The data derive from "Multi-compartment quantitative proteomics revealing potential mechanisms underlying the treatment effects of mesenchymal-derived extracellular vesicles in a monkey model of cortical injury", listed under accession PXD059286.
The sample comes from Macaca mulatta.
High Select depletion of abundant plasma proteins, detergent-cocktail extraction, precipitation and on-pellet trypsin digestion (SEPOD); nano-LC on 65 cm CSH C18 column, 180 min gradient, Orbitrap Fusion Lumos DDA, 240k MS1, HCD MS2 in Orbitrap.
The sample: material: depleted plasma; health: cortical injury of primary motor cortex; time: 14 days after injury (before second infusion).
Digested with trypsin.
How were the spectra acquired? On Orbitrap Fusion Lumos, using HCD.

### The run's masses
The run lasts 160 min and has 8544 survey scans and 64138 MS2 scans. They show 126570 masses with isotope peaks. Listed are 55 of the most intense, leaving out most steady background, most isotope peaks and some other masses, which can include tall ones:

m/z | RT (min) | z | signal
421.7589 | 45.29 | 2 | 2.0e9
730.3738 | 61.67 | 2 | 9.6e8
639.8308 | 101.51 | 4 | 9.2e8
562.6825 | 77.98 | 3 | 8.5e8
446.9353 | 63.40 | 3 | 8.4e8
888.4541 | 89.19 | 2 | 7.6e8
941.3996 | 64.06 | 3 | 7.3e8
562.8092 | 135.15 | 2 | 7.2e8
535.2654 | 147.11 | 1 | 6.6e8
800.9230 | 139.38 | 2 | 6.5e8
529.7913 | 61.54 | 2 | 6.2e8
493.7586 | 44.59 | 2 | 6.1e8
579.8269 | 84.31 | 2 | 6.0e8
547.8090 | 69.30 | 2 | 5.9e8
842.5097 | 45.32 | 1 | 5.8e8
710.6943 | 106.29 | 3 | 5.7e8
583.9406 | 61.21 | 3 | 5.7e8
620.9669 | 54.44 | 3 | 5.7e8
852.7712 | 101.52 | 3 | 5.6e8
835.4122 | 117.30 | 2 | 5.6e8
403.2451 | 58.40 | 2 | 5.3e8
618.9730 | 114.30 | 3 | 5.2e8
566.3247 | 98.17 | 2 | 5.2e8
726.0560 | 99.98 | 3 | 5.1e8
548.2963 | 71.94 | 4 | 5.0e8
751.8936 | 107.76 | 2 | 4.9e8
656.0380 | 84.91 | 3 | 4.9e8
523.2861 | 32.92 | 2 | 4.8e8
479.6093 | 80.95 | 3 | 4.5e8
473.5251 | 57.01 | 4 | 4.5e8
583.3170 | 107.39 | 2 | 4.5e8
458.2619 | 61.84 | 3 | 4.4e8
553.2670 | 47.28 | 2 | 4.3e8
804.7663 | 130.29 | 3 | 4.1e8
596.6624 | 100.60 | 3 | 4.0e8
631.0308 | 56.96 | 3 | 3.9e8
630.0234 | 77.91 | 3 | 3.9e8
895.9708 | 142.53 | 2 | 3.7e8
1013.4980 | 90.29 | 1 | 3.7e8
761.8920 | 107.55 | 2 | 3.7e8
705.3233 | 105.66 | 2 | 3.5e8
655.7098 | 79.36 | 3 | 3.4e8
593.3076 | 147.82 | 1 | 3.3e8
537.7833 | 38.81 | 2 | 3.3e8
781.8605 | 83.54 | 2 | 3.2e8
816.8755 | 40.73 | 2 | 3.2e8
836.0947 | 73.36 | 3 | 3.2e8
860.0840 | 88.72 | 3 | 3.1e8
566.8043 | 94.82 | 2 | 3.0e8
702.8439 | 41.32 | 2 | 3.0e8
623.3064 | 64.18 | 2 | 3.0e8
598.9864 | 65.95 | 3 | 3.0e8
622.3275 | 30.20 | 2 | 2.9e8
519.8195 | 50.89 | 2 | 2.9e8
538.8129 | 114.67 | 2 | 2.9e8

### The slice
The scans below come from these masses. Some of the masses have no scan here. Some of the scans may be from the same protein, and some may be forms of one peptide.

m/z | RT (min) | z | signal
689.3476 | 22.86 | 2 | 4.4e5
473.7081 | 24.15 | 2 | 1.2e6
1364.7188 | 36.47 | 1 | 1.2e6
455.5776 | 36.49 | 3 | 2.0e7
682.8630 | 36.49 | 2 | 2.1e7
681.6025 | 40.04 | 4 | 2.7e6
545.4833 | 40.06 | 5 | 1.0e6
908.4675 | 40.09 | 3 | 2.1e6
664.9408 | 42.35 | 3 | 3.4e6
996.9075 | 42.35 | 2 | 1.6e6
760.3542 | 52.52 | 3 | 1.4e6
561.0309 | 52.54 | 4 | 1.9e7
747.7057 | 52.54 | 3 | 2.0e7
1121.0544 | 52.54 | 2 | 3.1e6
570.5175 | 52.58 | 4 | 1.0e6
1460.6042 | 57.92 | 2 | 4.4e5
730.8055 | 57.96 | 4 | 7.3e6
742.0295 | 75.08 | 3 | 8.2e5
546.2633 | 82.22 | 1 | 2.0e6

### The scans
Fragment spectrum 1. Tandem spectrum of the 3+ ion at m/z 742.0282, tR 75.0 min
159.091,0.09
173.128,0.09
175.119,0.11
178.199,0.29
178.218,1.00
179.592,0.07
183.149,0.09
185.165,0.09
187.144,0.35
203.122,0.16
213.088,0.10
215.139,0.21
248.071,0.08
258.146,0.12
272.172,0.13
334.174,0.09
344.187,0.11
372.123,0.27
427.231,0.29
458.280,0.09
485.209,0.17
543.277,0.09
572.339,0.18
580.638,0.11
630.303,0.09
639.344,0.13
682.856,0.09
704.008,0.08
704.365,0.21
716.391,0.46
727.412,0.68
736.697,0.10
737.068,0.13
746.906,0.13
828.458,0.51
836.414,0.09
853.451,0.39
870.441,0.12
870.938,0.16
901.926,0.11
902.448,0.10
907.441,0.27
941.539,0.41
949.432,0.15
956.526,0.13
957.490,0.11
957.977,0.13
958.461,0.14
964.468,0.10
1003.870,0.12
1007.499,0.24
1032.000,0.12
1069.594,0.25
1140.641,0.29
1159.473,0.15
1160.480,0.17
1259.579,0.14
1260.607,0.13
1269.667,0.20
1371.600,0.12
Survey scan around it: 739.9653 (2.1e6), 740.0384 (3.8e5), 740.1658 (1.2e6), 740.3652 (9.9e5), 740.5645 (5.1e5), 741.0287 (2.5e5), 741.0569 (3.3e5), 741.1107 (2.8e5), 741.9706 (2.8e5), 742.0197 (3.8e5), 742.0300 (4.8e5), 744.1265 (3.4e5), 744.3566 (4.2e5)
Peak assignments: 572.339 y5, 716.391 y7, 853.451 y8, 427.231 y8²⁺, 639.344 y12²⁺, 682.856 y13²⁺, 746.906 y14²⁺, 870.441 y16²⁺, 372.123 b3, 485.209 b4, 1159.473 b10, 258.146 y2-NH3, 344.187 y3-H2O, 836.414 y8-NH3, 870.938 y16²⁺ M+1, 1160.480 b10 M+1
Interpretation: C(+39.99)VEISC(+57.02)KSPDVIHGSPISQK [40%]
Protein: Complement factor H (CFH, H9H3P6), if the peptide is right

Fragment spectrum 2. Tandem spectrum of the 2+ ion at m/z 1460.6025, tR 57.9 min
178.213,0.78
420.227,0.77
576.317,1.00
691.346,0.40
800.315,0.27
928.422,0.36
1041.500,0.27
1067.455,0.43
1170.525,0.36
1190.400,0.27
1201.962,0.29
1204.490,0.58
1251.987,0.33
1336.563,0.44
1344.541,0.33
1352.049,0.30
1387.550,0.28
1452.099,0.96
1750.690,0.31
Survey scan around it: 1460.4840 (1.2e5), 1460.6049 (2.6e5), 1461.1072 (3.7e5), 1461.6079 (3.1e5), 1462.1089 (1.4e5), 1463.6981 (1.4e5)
Peak assignments: 420.227 y3, 576.317 y5, 691.346 y6, 1067.455 y9, 1204.490 y10, 1750.690 y15, 800.315 b7, 928.422 b8, 1041.500 b9, 1170.525 b10, 1387.550 b24²⁺, 1452.099 precursor-NH3²⁺
Interpretation: FAC(+57.02)NSGYKIEGDNEMHC(+57.02)SEDGVWSK [90%]
Protein: Complement factor H (CFH, H9H3P6)

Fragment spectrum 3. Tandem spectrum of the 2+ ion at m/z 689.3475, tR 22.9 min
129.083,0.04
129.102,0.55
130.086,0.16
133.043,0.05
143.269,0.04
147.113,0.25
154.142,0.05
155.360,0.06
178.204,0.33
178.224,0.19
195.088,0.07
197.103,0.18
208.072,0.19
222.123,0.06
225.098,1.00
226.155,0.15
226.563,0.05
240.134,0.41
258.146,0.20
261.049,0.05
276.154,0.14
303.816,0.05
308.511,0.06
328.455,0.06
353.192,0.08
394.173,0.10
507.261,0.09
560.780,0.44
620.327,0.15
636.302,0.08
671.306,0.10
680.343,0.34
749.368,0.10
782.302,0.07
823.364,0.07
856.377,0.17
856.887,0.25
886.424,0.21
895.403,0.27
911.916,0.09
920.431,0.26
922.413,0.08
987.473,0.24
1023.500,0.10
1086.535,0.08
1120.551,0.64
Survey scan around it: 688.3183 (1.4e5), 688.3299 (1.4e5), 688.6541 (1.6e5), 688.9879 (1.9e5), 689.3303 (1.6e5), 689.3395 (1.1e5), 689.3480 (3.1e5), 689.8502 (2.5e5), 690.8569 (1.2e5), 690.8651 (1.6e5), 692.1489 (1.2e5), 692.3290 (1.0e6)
Peak assignments: 147.113 y1, 394.173 y3, 507.261 y4, 636.302 y5, 895.403 y7, 1023.500 y8, 1120.551 y9, 560.780 y9²⁺, 258.146 b2, 129.102 y1-H2O, 130.086 y1-NH3, 240.134 b2-H2O, 680.343 precursor-H2O²⁺, 133.043 immonium C(cam)
Interpretation: EKPKC(+57.02)VEISC(+57.02)K [99%]
Protein: Complement factor H (CFH, H9H3P6)
Probably co-isolated: SHKSYSC(+57.02)QVTHEGSTVEK (3+, m/z 688.65): 225.098 b2, 276.154 y2, 353.192 b3, 620.327 y6, 749.368 y7, 886.424 y8, 987.473 y9

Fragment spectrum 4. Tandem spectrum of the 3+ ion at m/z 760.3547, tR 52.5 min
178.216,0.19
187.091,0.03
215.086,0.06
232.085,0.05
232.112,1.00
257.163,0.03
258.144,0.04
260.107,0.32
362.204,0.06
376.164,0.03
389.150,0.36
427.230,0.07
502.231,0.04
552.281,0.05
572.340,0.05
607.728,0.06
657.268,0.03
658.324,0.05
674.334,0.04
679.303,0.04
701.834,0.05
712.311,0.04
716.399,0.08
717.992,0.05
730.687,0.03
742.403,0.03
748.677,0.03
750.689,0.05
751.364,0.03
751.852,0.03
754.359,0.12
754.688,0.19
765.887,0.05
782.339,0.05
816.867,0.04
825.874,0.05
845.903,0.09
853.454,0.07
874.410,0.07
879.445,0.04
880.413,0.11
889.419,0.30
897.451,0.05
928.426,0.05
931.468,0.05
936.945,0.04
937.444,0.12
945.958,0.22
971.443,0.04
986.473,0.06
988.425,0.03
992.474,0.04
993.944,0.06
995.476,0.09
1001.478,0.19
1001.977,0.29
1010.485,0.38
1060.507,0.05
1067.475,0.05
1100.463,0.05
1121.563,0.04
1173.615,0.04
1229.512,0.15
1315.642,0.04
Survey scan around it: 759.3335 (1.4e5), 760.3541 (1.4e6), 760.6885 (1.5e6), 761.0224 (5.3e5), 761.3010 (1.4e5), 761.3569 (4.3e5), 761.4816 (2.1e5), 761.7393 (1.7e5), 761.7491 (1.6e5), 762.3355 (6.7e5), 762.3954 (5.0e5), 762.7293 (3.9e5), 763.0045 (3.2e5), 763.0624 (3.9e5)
Peak assignments: 362.204 y3, 572.340 y5, 716.399 y7, 853.454 y8, 427.230 y8²⁺, 1315.642 y12, 658.324 y12²⁺, 701.834 y13²⁺, 765.887 y14²⁺, 845.903 y15²⁺, 889.419 y16²⁺, 945.958 y17²⁺, 1010.485 y18²⁺, 260.107 b2, 389.150 b3, 502.231 b4, 607.728 b10²⁺, 657.268 b11²⁺, 782.339 b13²⁺, 257.163 y2-H2O, 258.144 y2-NH3, 880.413 y16-H2O²⁺, 936.945 y17-H2O²⁺, 937.444 y17-NH3²⁺, 1001.478 y18-H2O²⁺, 1001.977 y18-NH3²⁺, 993.944 b18-H2O²⁺, 232.112 a2, 754.359 precursor-H2O³⁺, 754.688 precursor-NH3³⁺, 376.164 int SC(+57.02)K
Interpretation: C(+57.02)VEISC(+57.02)KSPDVIHGSPISQK with a calcium ion in place of two protons (+37.947 Da); the site is not settled [90%]
Protein: Complement factor H (CFH, H9H3P6)

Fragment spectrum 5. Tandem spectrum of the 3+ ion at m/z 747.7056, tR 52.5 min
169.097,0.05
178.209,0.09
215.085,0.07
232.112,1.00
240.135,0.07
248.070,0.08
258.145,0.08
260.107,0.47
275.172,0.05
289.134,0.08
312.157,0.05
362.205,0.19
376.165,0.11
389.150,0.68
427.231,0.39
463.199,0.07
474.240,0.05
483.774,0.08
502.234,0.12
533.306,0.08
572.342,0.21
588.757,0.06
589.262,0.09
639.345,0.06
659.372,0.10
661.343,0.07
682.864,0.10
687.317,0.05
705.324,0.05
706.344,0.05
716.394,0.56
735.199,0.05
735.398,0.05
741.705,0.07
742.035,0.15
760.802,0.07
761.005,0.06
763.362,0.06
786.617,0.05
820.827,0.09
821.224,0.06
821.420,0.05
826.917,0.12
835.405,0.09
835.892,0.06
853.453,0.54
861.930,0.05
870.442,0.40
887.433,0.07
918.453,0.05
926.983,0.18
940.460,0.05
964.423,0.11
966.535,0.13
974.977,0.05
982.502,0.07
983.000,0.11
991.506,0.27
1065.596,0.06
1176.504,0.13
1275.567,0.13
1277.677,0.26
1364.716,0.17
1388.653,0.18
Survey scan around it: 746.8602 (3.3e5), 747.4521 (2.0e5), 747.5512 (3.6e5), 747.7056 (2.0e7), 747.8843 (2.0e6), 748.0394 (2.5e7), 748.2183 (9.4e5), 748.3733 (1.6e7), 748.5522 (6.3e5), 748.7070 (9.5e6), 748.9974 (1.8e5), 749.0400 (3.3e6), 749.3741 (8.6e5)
Against scan 4, the neutral mass is about 37.95 Da lighter. Recurring here: that scan's b2, b3, b4, y3, y5, y7, y8 and y8²⁺. Moved by the same mass, divided by the ion's charge: that scan's b10²⁺ to 588.757, b13²⁺ to 763.362, y12 to 1277.677, y12²⁺ to 639.345, y13²⁺ to 682.864.
Peak assignments: 275.172 y2, 362.205 y3, 572.342 y5, 659.372 y6, 716.394 y7, 853.453 y8, 427.231 y8²⁺, 966.535 y9, 483.774 y9²⁺, 1065.596 y10, 533.306 y10²⁺, 1277.677 y12, 639.345 y12²⁺, 1364.716 y13, 682.864 y13²⁺, 826.917 y15²⁺, 870.442 y16²⁺, 926.983 y17²⁺, 991.506 y18²⁺, 661.343 y18³⁺, 260.107 b2, 389.150 b3, 502.234 b4, 589.262 b5, 964.423 b8, 1176.504 b10, 588.757 b10²⁺, 1275.567 b11, 1388.653 b12, 763.362 b13²⁺, 940.460 b17²⁺, 258.145 y2-NH3, 861.930 y16-NH3²⁺, 982.502 y18-H2O²⁺, 983.000 y18-NH3²⁺, 974.977 b18-H2O²⁺, 232.112 a2, 474.240 a4, 741.705 precursor-H2O³⁺, 742.035 precursor-NH3³⁺, 248.070 int SC(+57.02), 289.134 int C(+57.02)K, 312.157 int PDV, 376.165 int SC(+57.02)K, 463.199 int SC(+57.02)KS
Interpretation: C(+57.02)VEISC(+57.02)KSPDVIHGSPISQK [99%]
Protein: Complement factor H (CFH, H9H3P6)

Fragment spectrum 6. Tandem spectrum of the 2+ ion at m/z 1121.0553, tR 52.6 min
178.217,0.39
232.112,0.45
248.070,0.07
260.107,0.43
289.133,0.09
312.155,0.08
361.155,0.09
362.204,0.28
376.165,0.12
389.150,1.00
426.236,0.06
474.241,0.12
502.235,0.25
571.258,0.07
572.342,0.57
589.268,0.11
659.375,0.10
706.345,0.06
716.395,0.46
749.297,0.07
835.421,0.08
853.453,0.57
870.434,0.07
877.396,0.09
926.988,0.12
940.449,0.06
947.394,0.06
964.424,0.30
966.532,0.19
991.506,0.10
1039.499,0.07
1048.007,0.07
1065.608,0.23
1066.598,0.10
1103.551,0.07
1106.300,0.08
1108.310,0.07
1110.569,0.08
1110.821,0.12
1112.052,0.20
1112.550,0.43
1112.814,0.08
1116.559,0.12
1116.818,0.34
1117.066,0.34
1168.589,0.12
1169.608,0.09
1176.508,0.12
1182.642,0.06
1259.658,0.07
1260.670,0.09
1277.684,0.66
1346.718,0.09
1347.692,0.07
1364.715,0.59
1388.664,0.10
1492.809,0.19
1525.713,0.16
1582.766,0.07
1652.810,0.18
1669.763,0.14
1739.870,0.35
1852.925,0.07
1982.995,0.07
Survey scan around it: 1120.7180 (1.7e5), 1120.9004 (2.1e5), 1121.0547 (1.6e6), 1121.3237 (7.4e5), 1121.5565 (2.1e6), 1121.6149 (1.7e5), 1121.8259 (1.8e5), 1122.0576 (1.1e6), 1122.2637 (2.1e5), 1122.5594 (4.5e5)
Same neutral mass as scan 5, at another charge and at about the same time. Recurring here: scan 5's y8, y9, y10, y12, y13, y16²⁺, y17²⁺ and y18²⁺.
Peak assignments: 362.204 y3, 572.342 y5, 659.375 y6, 716.395 y7, 853.453 y8, 966.532 y9, 1065.608 y10, 1277.684 y12, 1364.715 y13, 1492.809 y14, 1739.870 y16, 870.434 y16²⁺, 926.988 y17²⁺, 991.506 y18²⁺, 260.107 b2, 389.150 b3, 502.235 b4, 589.268 b5, 749.297 b6, 877.396 b7, 964.424 b8, 1176.508 b10, 1388.664 b12, 1525.713 b13, 1582.766 b14, 1669.763 b15, 940.449 b17²⁺, 1048.007 b19²⁺, 1259.658 y12-H2O, 1260.670 y12-NH3, 1346.718 y13-H2O, 1347.692 y13-NH3, 571.258 b5-H2O, 947.394 b8-NH3, 1039.499 b19-NH3²⁺, 232.112 a2, 361.155 a3, 474.241 a4, 1112.052 precursor-H2O²⁺, 1112.550 precursor-NH3²⁺, 248.070 int SC(+57.02), 289.133 int C(+57.02)K, 312.155 int PDV, 376.165 int SC(+57.02)K, 426.236 int PISQ
Interpretation: C(+57.02)VEISC(+57.02)KSPDVIHGSPISQK [99%]
Protein: Complement factor H (CFH, H9H3P6)

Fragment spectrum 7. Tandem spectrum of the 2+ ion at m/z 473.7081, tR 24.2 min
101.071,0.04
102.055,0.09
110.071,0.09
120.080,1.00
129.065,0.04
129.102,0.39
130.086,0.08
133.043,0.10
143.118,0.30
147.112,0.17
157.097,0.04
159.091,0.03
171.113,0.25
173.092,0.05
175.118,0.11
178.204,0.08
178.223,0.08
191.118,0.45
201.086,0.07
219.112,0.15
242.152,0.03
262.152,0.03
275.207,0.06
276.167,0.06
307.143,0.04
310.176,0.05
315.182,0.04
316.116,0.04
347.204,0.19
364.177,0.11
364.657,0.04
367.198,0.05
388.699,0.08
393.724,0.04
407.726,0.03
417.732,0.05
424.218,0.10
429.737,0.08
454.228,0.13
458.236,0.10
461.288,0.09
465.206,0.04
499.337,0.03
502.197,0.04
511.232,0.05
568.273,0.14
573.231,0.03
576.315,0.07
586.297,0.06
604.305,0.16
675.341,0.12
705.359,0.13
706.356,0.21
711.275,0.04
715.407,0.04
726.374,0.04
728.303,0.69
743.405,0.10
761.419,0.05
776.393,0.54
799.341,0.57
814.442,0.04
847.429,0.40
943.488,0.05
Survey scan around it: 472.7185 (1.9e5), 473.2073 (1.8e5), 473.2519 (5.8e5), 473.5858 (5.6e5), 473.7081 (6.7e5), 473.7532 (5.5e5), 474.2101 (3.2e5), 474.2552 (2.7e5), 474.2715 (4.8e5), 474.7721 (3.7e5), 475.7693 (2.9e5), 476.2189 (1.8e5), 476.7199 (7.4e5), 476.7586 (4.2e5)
Peak assignments: 147.112 y1, 310.176 y2, 367.198 y3, 454.228 y4, 568.273 y5, 728.303 y6, 364.657 y6²⁺, 799.341 y7, 219.112 b2, 129.102 y1-H2O, 130.086 y1-NH3, 711.275 y6-NH3, 191.118 a2, 120.080 immonium F, 133.043 immonium C(cam)
Interpretation: FAC(+57.02)NSGYK [99%]
Protein: Complement factor H (CFH, H9H3P6)
Probably co-isolated: KRELSEAEQATR (3+, m/z 473.25): 175.118 y1, 276.167 y2, 347.204 y3, 604.305 y5, 675.341 y6, 743.405 b6, 814.442 b7, 943.488 b8

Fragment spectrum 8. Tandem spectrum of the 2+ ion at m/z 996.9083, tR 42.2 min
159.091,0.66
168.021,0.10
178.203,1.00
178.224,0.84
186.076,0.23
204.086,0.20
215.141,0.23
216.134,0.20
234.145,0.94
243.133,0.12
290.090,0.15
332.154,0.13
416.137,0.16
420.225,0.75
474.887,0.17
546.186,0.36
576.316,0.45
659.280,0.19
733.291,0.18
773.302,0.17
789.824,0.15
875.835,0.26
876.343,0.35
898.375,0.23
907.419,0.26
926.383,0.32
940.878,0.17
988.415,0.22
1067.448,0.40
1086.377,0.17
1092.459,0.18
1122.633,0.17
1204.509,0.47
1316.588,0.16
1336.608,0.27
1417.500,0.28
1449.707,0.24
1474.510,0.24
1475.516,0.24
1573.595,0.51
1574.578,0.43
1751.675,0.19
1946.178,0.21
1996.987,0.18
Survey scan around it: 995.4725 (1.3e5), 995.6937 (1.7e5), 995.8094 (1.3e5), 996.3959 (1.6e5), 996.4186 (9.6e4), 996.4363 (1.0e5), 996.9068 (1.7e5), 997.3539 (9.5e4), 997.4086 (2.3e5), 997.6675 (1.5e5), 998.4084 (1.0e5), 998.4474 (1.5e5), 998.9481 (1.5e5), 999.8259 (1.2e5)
Against scan 2, this peptide measures about 927.39 Da lighter. Shared peaks include scan 2's y3, y5, y9 and y10. Moved by the same mass: that scan's b10 to 243.133 (b2 here).
Peak assignments: 234.145 y2, 420.225 y3, 576.316 y5, 907.419 y8, 1067.448 y9, 1204.509 y10, 789.824 y13²⁺, 243.133 b2, 1417.500 b12, 1474.510 b13, 1573.595 b14, 216.134 y2-H2O, 659.280 y11-H2O²⁺, 215.141 a2, 159.091 immonium W, 1475.516 b13 M+1
Interpretation: IEGDNEMHC(+57.02)SEDGVWSK [99%]
Protein: Complement factor H (CFH, H9H3P6)

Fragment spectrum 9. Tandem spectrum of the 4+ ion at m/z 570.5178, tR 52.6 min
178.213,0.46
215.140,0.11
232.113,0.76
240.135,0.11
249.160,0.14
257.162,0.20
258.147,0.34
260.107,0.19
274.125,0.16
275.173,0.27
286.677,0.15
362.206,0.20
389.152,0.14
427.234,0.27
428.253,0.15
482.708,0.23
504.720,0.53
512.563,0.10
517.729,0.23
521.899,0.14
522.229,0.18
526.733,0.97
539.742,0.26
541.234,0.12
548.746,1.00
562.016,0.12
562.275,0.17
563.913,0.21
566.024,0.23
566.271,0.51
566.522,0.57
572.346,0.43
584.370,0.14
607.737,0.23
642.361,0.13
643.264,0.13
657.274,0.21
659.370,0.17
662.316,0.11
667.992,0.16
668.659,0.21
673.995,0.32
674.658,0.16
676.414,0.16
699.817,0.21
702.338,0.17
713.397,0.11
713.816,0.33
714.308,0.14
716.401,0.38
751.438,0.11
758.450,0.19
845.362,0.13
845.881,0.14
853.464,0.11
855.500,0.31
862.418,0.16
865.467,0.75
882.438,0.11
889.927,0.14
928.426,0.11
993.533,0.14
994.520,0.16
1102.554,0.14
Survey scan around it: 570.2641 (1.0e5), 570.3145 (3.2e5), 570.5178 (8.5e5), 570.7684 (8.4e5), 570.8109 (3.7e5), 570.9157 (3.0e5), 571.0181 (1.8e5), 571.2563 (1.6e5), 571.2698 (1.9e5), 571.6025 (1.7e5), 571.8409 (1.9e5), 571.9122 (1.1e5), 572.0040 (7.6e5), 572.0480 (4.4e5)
The same neutral mass as scan 4, at another charge and at about the same time. The peaks in common include scan 4's b3, b10²⁺, b11²⁺, y3, y5, y7, y8 and y8²⁺.
Peak assignments: 275.173 y2, 362.206 y3, 572.346 y5, 286.677 y5²⁺, 659.370 y6, 716.401 y7, 853.464 y8, 427.234 y8²⁺, 673.995 y18³⁺, 260.107 b2, 389.152 b3, 607.737 b10²⁺, 657.274 b11²⁺, 713.816 b12²⁺, 521.899 b13³⁺, 257.162 y2-H2O, 258.147 y2-NH3, 642.361 y6-NH3, 845.362 b15-H2O²⁺, 232.113 a2, 566.024 precursor-H2O⁴⁺, 566.271 precursor-NH3⁴⁺, 522.229 b13³⁺ M+1, 566.522 precursor-NH3⁴⁺ M+1
Interpretation: C(+57.02)VEISC(+57.02)KSPDVIHGSPISQK and a calcium ion in place of two protons (+37.947 Da), position not fixed by the fragments [90%]
Protein: Complement factor H (CFH, H9H3P6)

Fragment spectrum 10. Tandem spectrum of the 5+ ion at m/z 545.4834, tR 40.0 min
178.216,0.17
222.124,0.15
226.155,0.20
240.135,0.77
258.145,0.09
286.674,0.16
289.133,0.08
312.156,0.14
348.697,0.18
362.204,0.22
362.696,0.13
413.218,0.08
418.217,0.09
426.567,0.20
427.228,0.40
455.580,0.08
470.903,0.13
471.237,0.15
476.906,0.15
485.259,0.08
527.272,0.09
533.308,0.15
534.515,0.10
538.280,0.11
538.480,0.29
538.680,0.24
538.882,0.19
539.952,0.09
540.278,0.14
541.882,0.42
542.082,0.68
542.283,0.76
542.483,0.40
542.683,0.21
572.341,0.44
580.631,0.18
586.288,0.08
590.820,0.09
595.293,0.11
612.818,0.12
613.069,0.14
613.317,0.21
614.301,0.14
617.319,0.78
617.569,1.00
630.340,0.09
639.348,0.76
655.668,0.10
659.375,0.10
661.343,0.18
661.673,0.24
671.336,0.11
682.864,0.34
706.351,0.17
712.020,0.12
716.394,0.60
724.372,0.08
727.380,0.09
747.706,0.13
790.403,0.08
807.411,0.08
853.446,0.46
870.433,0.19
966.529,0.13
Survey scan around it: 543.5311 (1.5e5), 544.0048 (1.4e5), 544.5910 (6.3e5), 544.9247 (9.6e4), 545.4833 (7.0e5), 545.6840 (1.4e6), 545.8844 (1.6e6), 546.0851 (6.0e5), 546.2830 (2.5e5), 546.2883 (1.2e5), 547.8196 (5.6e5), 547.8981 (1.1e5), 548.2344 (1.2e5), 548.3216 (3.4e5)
Relative to scan 6, the neutral mass is about 482.28 Da heavier. The peaks in common include that scan's y3, y5, y6, y7, y8, y9 and y16²⁺.
Peak assignments: 362.204 y3, 572.341 y5, 286.674 y5²⁺, 659.375 y6, 716.394 y7, 853.446 y8, 427.228 y8²⁺, 966.529 y9, 533.308 y10²⁺, 590.820 y11²⁺, 639.348 y12²⁺, 426.567 y12³⁺, 682.864 y13²⁺, 455.580 y13³⁺, 870.433 y16²⁺, 580.631 y16³⁺, 661.343 y18³⁺, 747.706 y20³⁺, 790.403 y21³⁺, 258.145 b2, 630.340 y12-H2O²⁺, 240.135 b2-H2O, 362.696 b6-H2O²⁺, 527.272 b9-H2O²⁺, 671.336 b11-H2O²⁺, 541.882 precursor-H2O⁵⁺, 542.082 precursor-NH3⁵⁺, 226.155 int KP, 289.133 int KC(+57.02), 312.156 int PDV, 614.301 int PKC(+57.02)VE, 727.380 int PKC(+57.02)VEI, 542.283 precursor-NH3⁵⁺ M+1, 542.483 precursor-NH3⁵⁺ M+2, 542.683 precursor-NH3⁵⁺ M+3, 661.673 y18³⁺ M+1
Interpretation: EKPKC(+57.02)VEISC(+57.02)KSPDVIHGSPISQK [99%]
Protein: Complement factor H (CFH, H9H3P6)

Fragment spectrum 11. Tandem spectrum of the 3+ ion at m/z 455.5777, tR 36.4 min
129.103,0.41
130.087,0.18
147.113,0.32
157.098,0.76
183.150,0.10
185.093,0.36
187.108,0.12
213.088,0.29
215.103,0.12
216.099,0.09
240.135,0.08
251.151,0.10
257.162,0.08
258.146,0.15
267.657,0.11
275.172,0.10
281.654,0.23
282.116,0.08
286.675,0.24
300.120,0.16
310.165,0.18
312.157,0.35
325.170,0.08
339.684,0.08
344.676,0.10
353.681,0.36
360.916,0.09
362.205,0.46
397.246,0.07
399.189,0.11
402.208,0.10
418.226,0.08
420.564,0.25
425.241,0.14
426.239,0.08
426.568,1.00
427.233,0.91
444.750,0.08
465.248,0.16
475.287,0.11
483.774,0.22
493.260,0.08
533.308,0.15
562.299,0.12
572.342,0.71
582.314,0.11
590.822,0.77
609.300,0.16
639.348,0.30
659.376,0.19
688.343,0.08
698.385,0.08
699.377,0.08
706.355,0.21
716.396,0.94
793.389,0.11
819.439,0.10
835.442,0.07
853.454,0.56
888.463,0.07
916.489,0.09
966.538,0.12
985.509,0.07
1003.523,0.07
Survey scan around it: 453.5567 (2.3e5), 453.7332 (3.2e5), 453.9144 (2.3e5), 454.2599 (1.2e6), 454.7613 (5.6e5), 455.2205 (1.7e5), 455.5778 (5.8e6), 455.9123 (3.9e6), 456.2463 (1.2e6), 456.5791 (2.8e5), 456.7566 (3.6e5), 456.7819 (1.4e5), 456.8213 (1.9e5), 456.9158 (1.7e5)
Relative to scan 5, the neutral mass is about 876.38 Da lighter. The peaks in common include scan 5's y6, y7, y8, y8²⁺, y9, y9²⁺, y10²⁺ and y12²⁺. Moved by the same mass, divided by the ion's charge: that scan's b10 to 300.120 (b3 here), b11 to 399.189 (b4 here), b13²⁺ to 325.170 (b6²⁺ here).
Peak assignments: 147.113 y1, 275.172 y2, 362.205 y3, 475.287 y4, 572.342 y5, 286.675 y5²⁺, 659.376 y6, 716.396 y7, 853.454 y8, 427.233 y8²⁺, 966.538 y9, 483.774 y9²⁺, 533.308 y10²⁺, 590.822 y11²⁺, 639.348 y12²⁺, 426.568 y12³⁺, 185.093 b2, 300.120 b3, 399.189 b4, 325.170 b6²⁺, 706.355 b7, 353.681 b7²⁺, 793.389 b8, 1003.523 b10, 129.103 y1-H2O, 130.087 y1-NH3, 257.162 y2-H2O, 258.146 y2-NH3, 698.385 y7-H2O, 699.377 y7-NH3, 835.442 y8-H2O, 418.226 y8-H2O²⁺, 582.314 y11-NH3²⁺, 688.343 b7-H2O, 344.676 b7-H2O²⁺, 985.509 b10-H2O, 493.260 b10-H2O²⁺, 157.098 a2, 187.108 int DV-CO, 213.088 int PD, 215.103 int DV, 216.099 int SQ, 251.151 int IH, 312.157 int PDV, 425.241 int PDVI, 426.239 int PISQ, 465.248 int DVIH, 562.299 int PDVIH
Interpretation: SPDVIHGSPISQK [99%]
Protein: Complement factor H (CFH, H9H3P6)

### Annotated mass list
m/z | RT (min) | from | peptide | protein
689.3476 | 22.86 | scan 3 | EKPKC(+57.02)VEISC(+57.02)K | CFH
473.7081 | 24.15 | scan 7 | FAC(+57.02)NSGYK | CFH
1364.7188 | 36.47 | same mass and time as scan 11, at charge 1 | SPDVIHGSPISQK | CFH
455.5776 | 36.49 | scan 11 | SPDVIHGSPISQK | CFH
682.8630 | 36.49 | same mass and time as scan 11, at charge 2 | SPDVIHGSPISQK | CFH
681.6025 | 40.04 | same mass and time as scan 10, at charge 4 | EKPKC(+57.02)VEISC(+57.02)KSPDVIHGSPISQK | CFH
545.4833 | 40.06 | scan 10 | EKPKC(+57.02)VEISC(+57.02)KSPDVIHGSPISQK | CFH
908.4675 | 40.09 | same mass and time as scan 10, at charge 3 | EKPKC(+57.02)VEISC(+57.02)KSPDVIHGSPISQK | CFH
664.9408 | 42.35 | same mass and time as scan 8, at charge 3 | IEGDNEMHC(+57.02)SEDGVWSK | CFH
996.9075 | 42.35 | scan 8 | IEGDNEMHC(+57.02)SEDGVWSK | CFH
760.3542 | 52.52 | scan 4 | C(+57.02)VEISC(+57.02)KSPDVIHGSPISQK plus a calcium ion in place of two protons (+37.947 Da), site not determined | CFH
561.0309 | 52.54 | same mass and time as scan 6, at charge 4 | C(+57.02)VEISC(+57.02)KSPDVIHGSPISQK | CFH
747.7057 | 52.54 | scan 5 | C(+57.02)VEISC(+57.02)KSPDVIHGSPISQK | CFH
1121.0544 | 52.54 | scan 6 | C(+57.02)VEISC(+57.02)KSPDVIHGSPISQK | CFH
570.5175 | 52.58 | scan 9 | C(+57.02)VEISC(+57.02)KSPDVIHGSPISQK, carrying a calcium ion in place of two protons (+37.947 Da) at an undetermined site | CFH
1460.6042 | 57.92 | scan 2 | FAC(+57.02)NSGYKIEGDNEMHC(+57.02)SEDGVWSK | CFH
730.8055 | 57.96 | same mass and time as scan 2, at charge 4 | FAC(+57.02)NSGYKIEGDNEMHC(+57.02)SEDGVWSK | CFH
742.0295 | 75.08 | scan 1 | C(+39.99)VEISC(+57.02)KSPDVIHGSPISQK (only a guess) | CFH, if the peptide is right
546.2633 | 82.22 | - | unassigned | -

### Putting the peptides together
- Scans 2, 3, 4, 5, 6, 7, 8, 9, 10 and 11: 7 peptides of Complement factor H (CFH, H9H3P6). These scans cover residues 176-224 of its 1235 residues. Scan 1 may belong here too.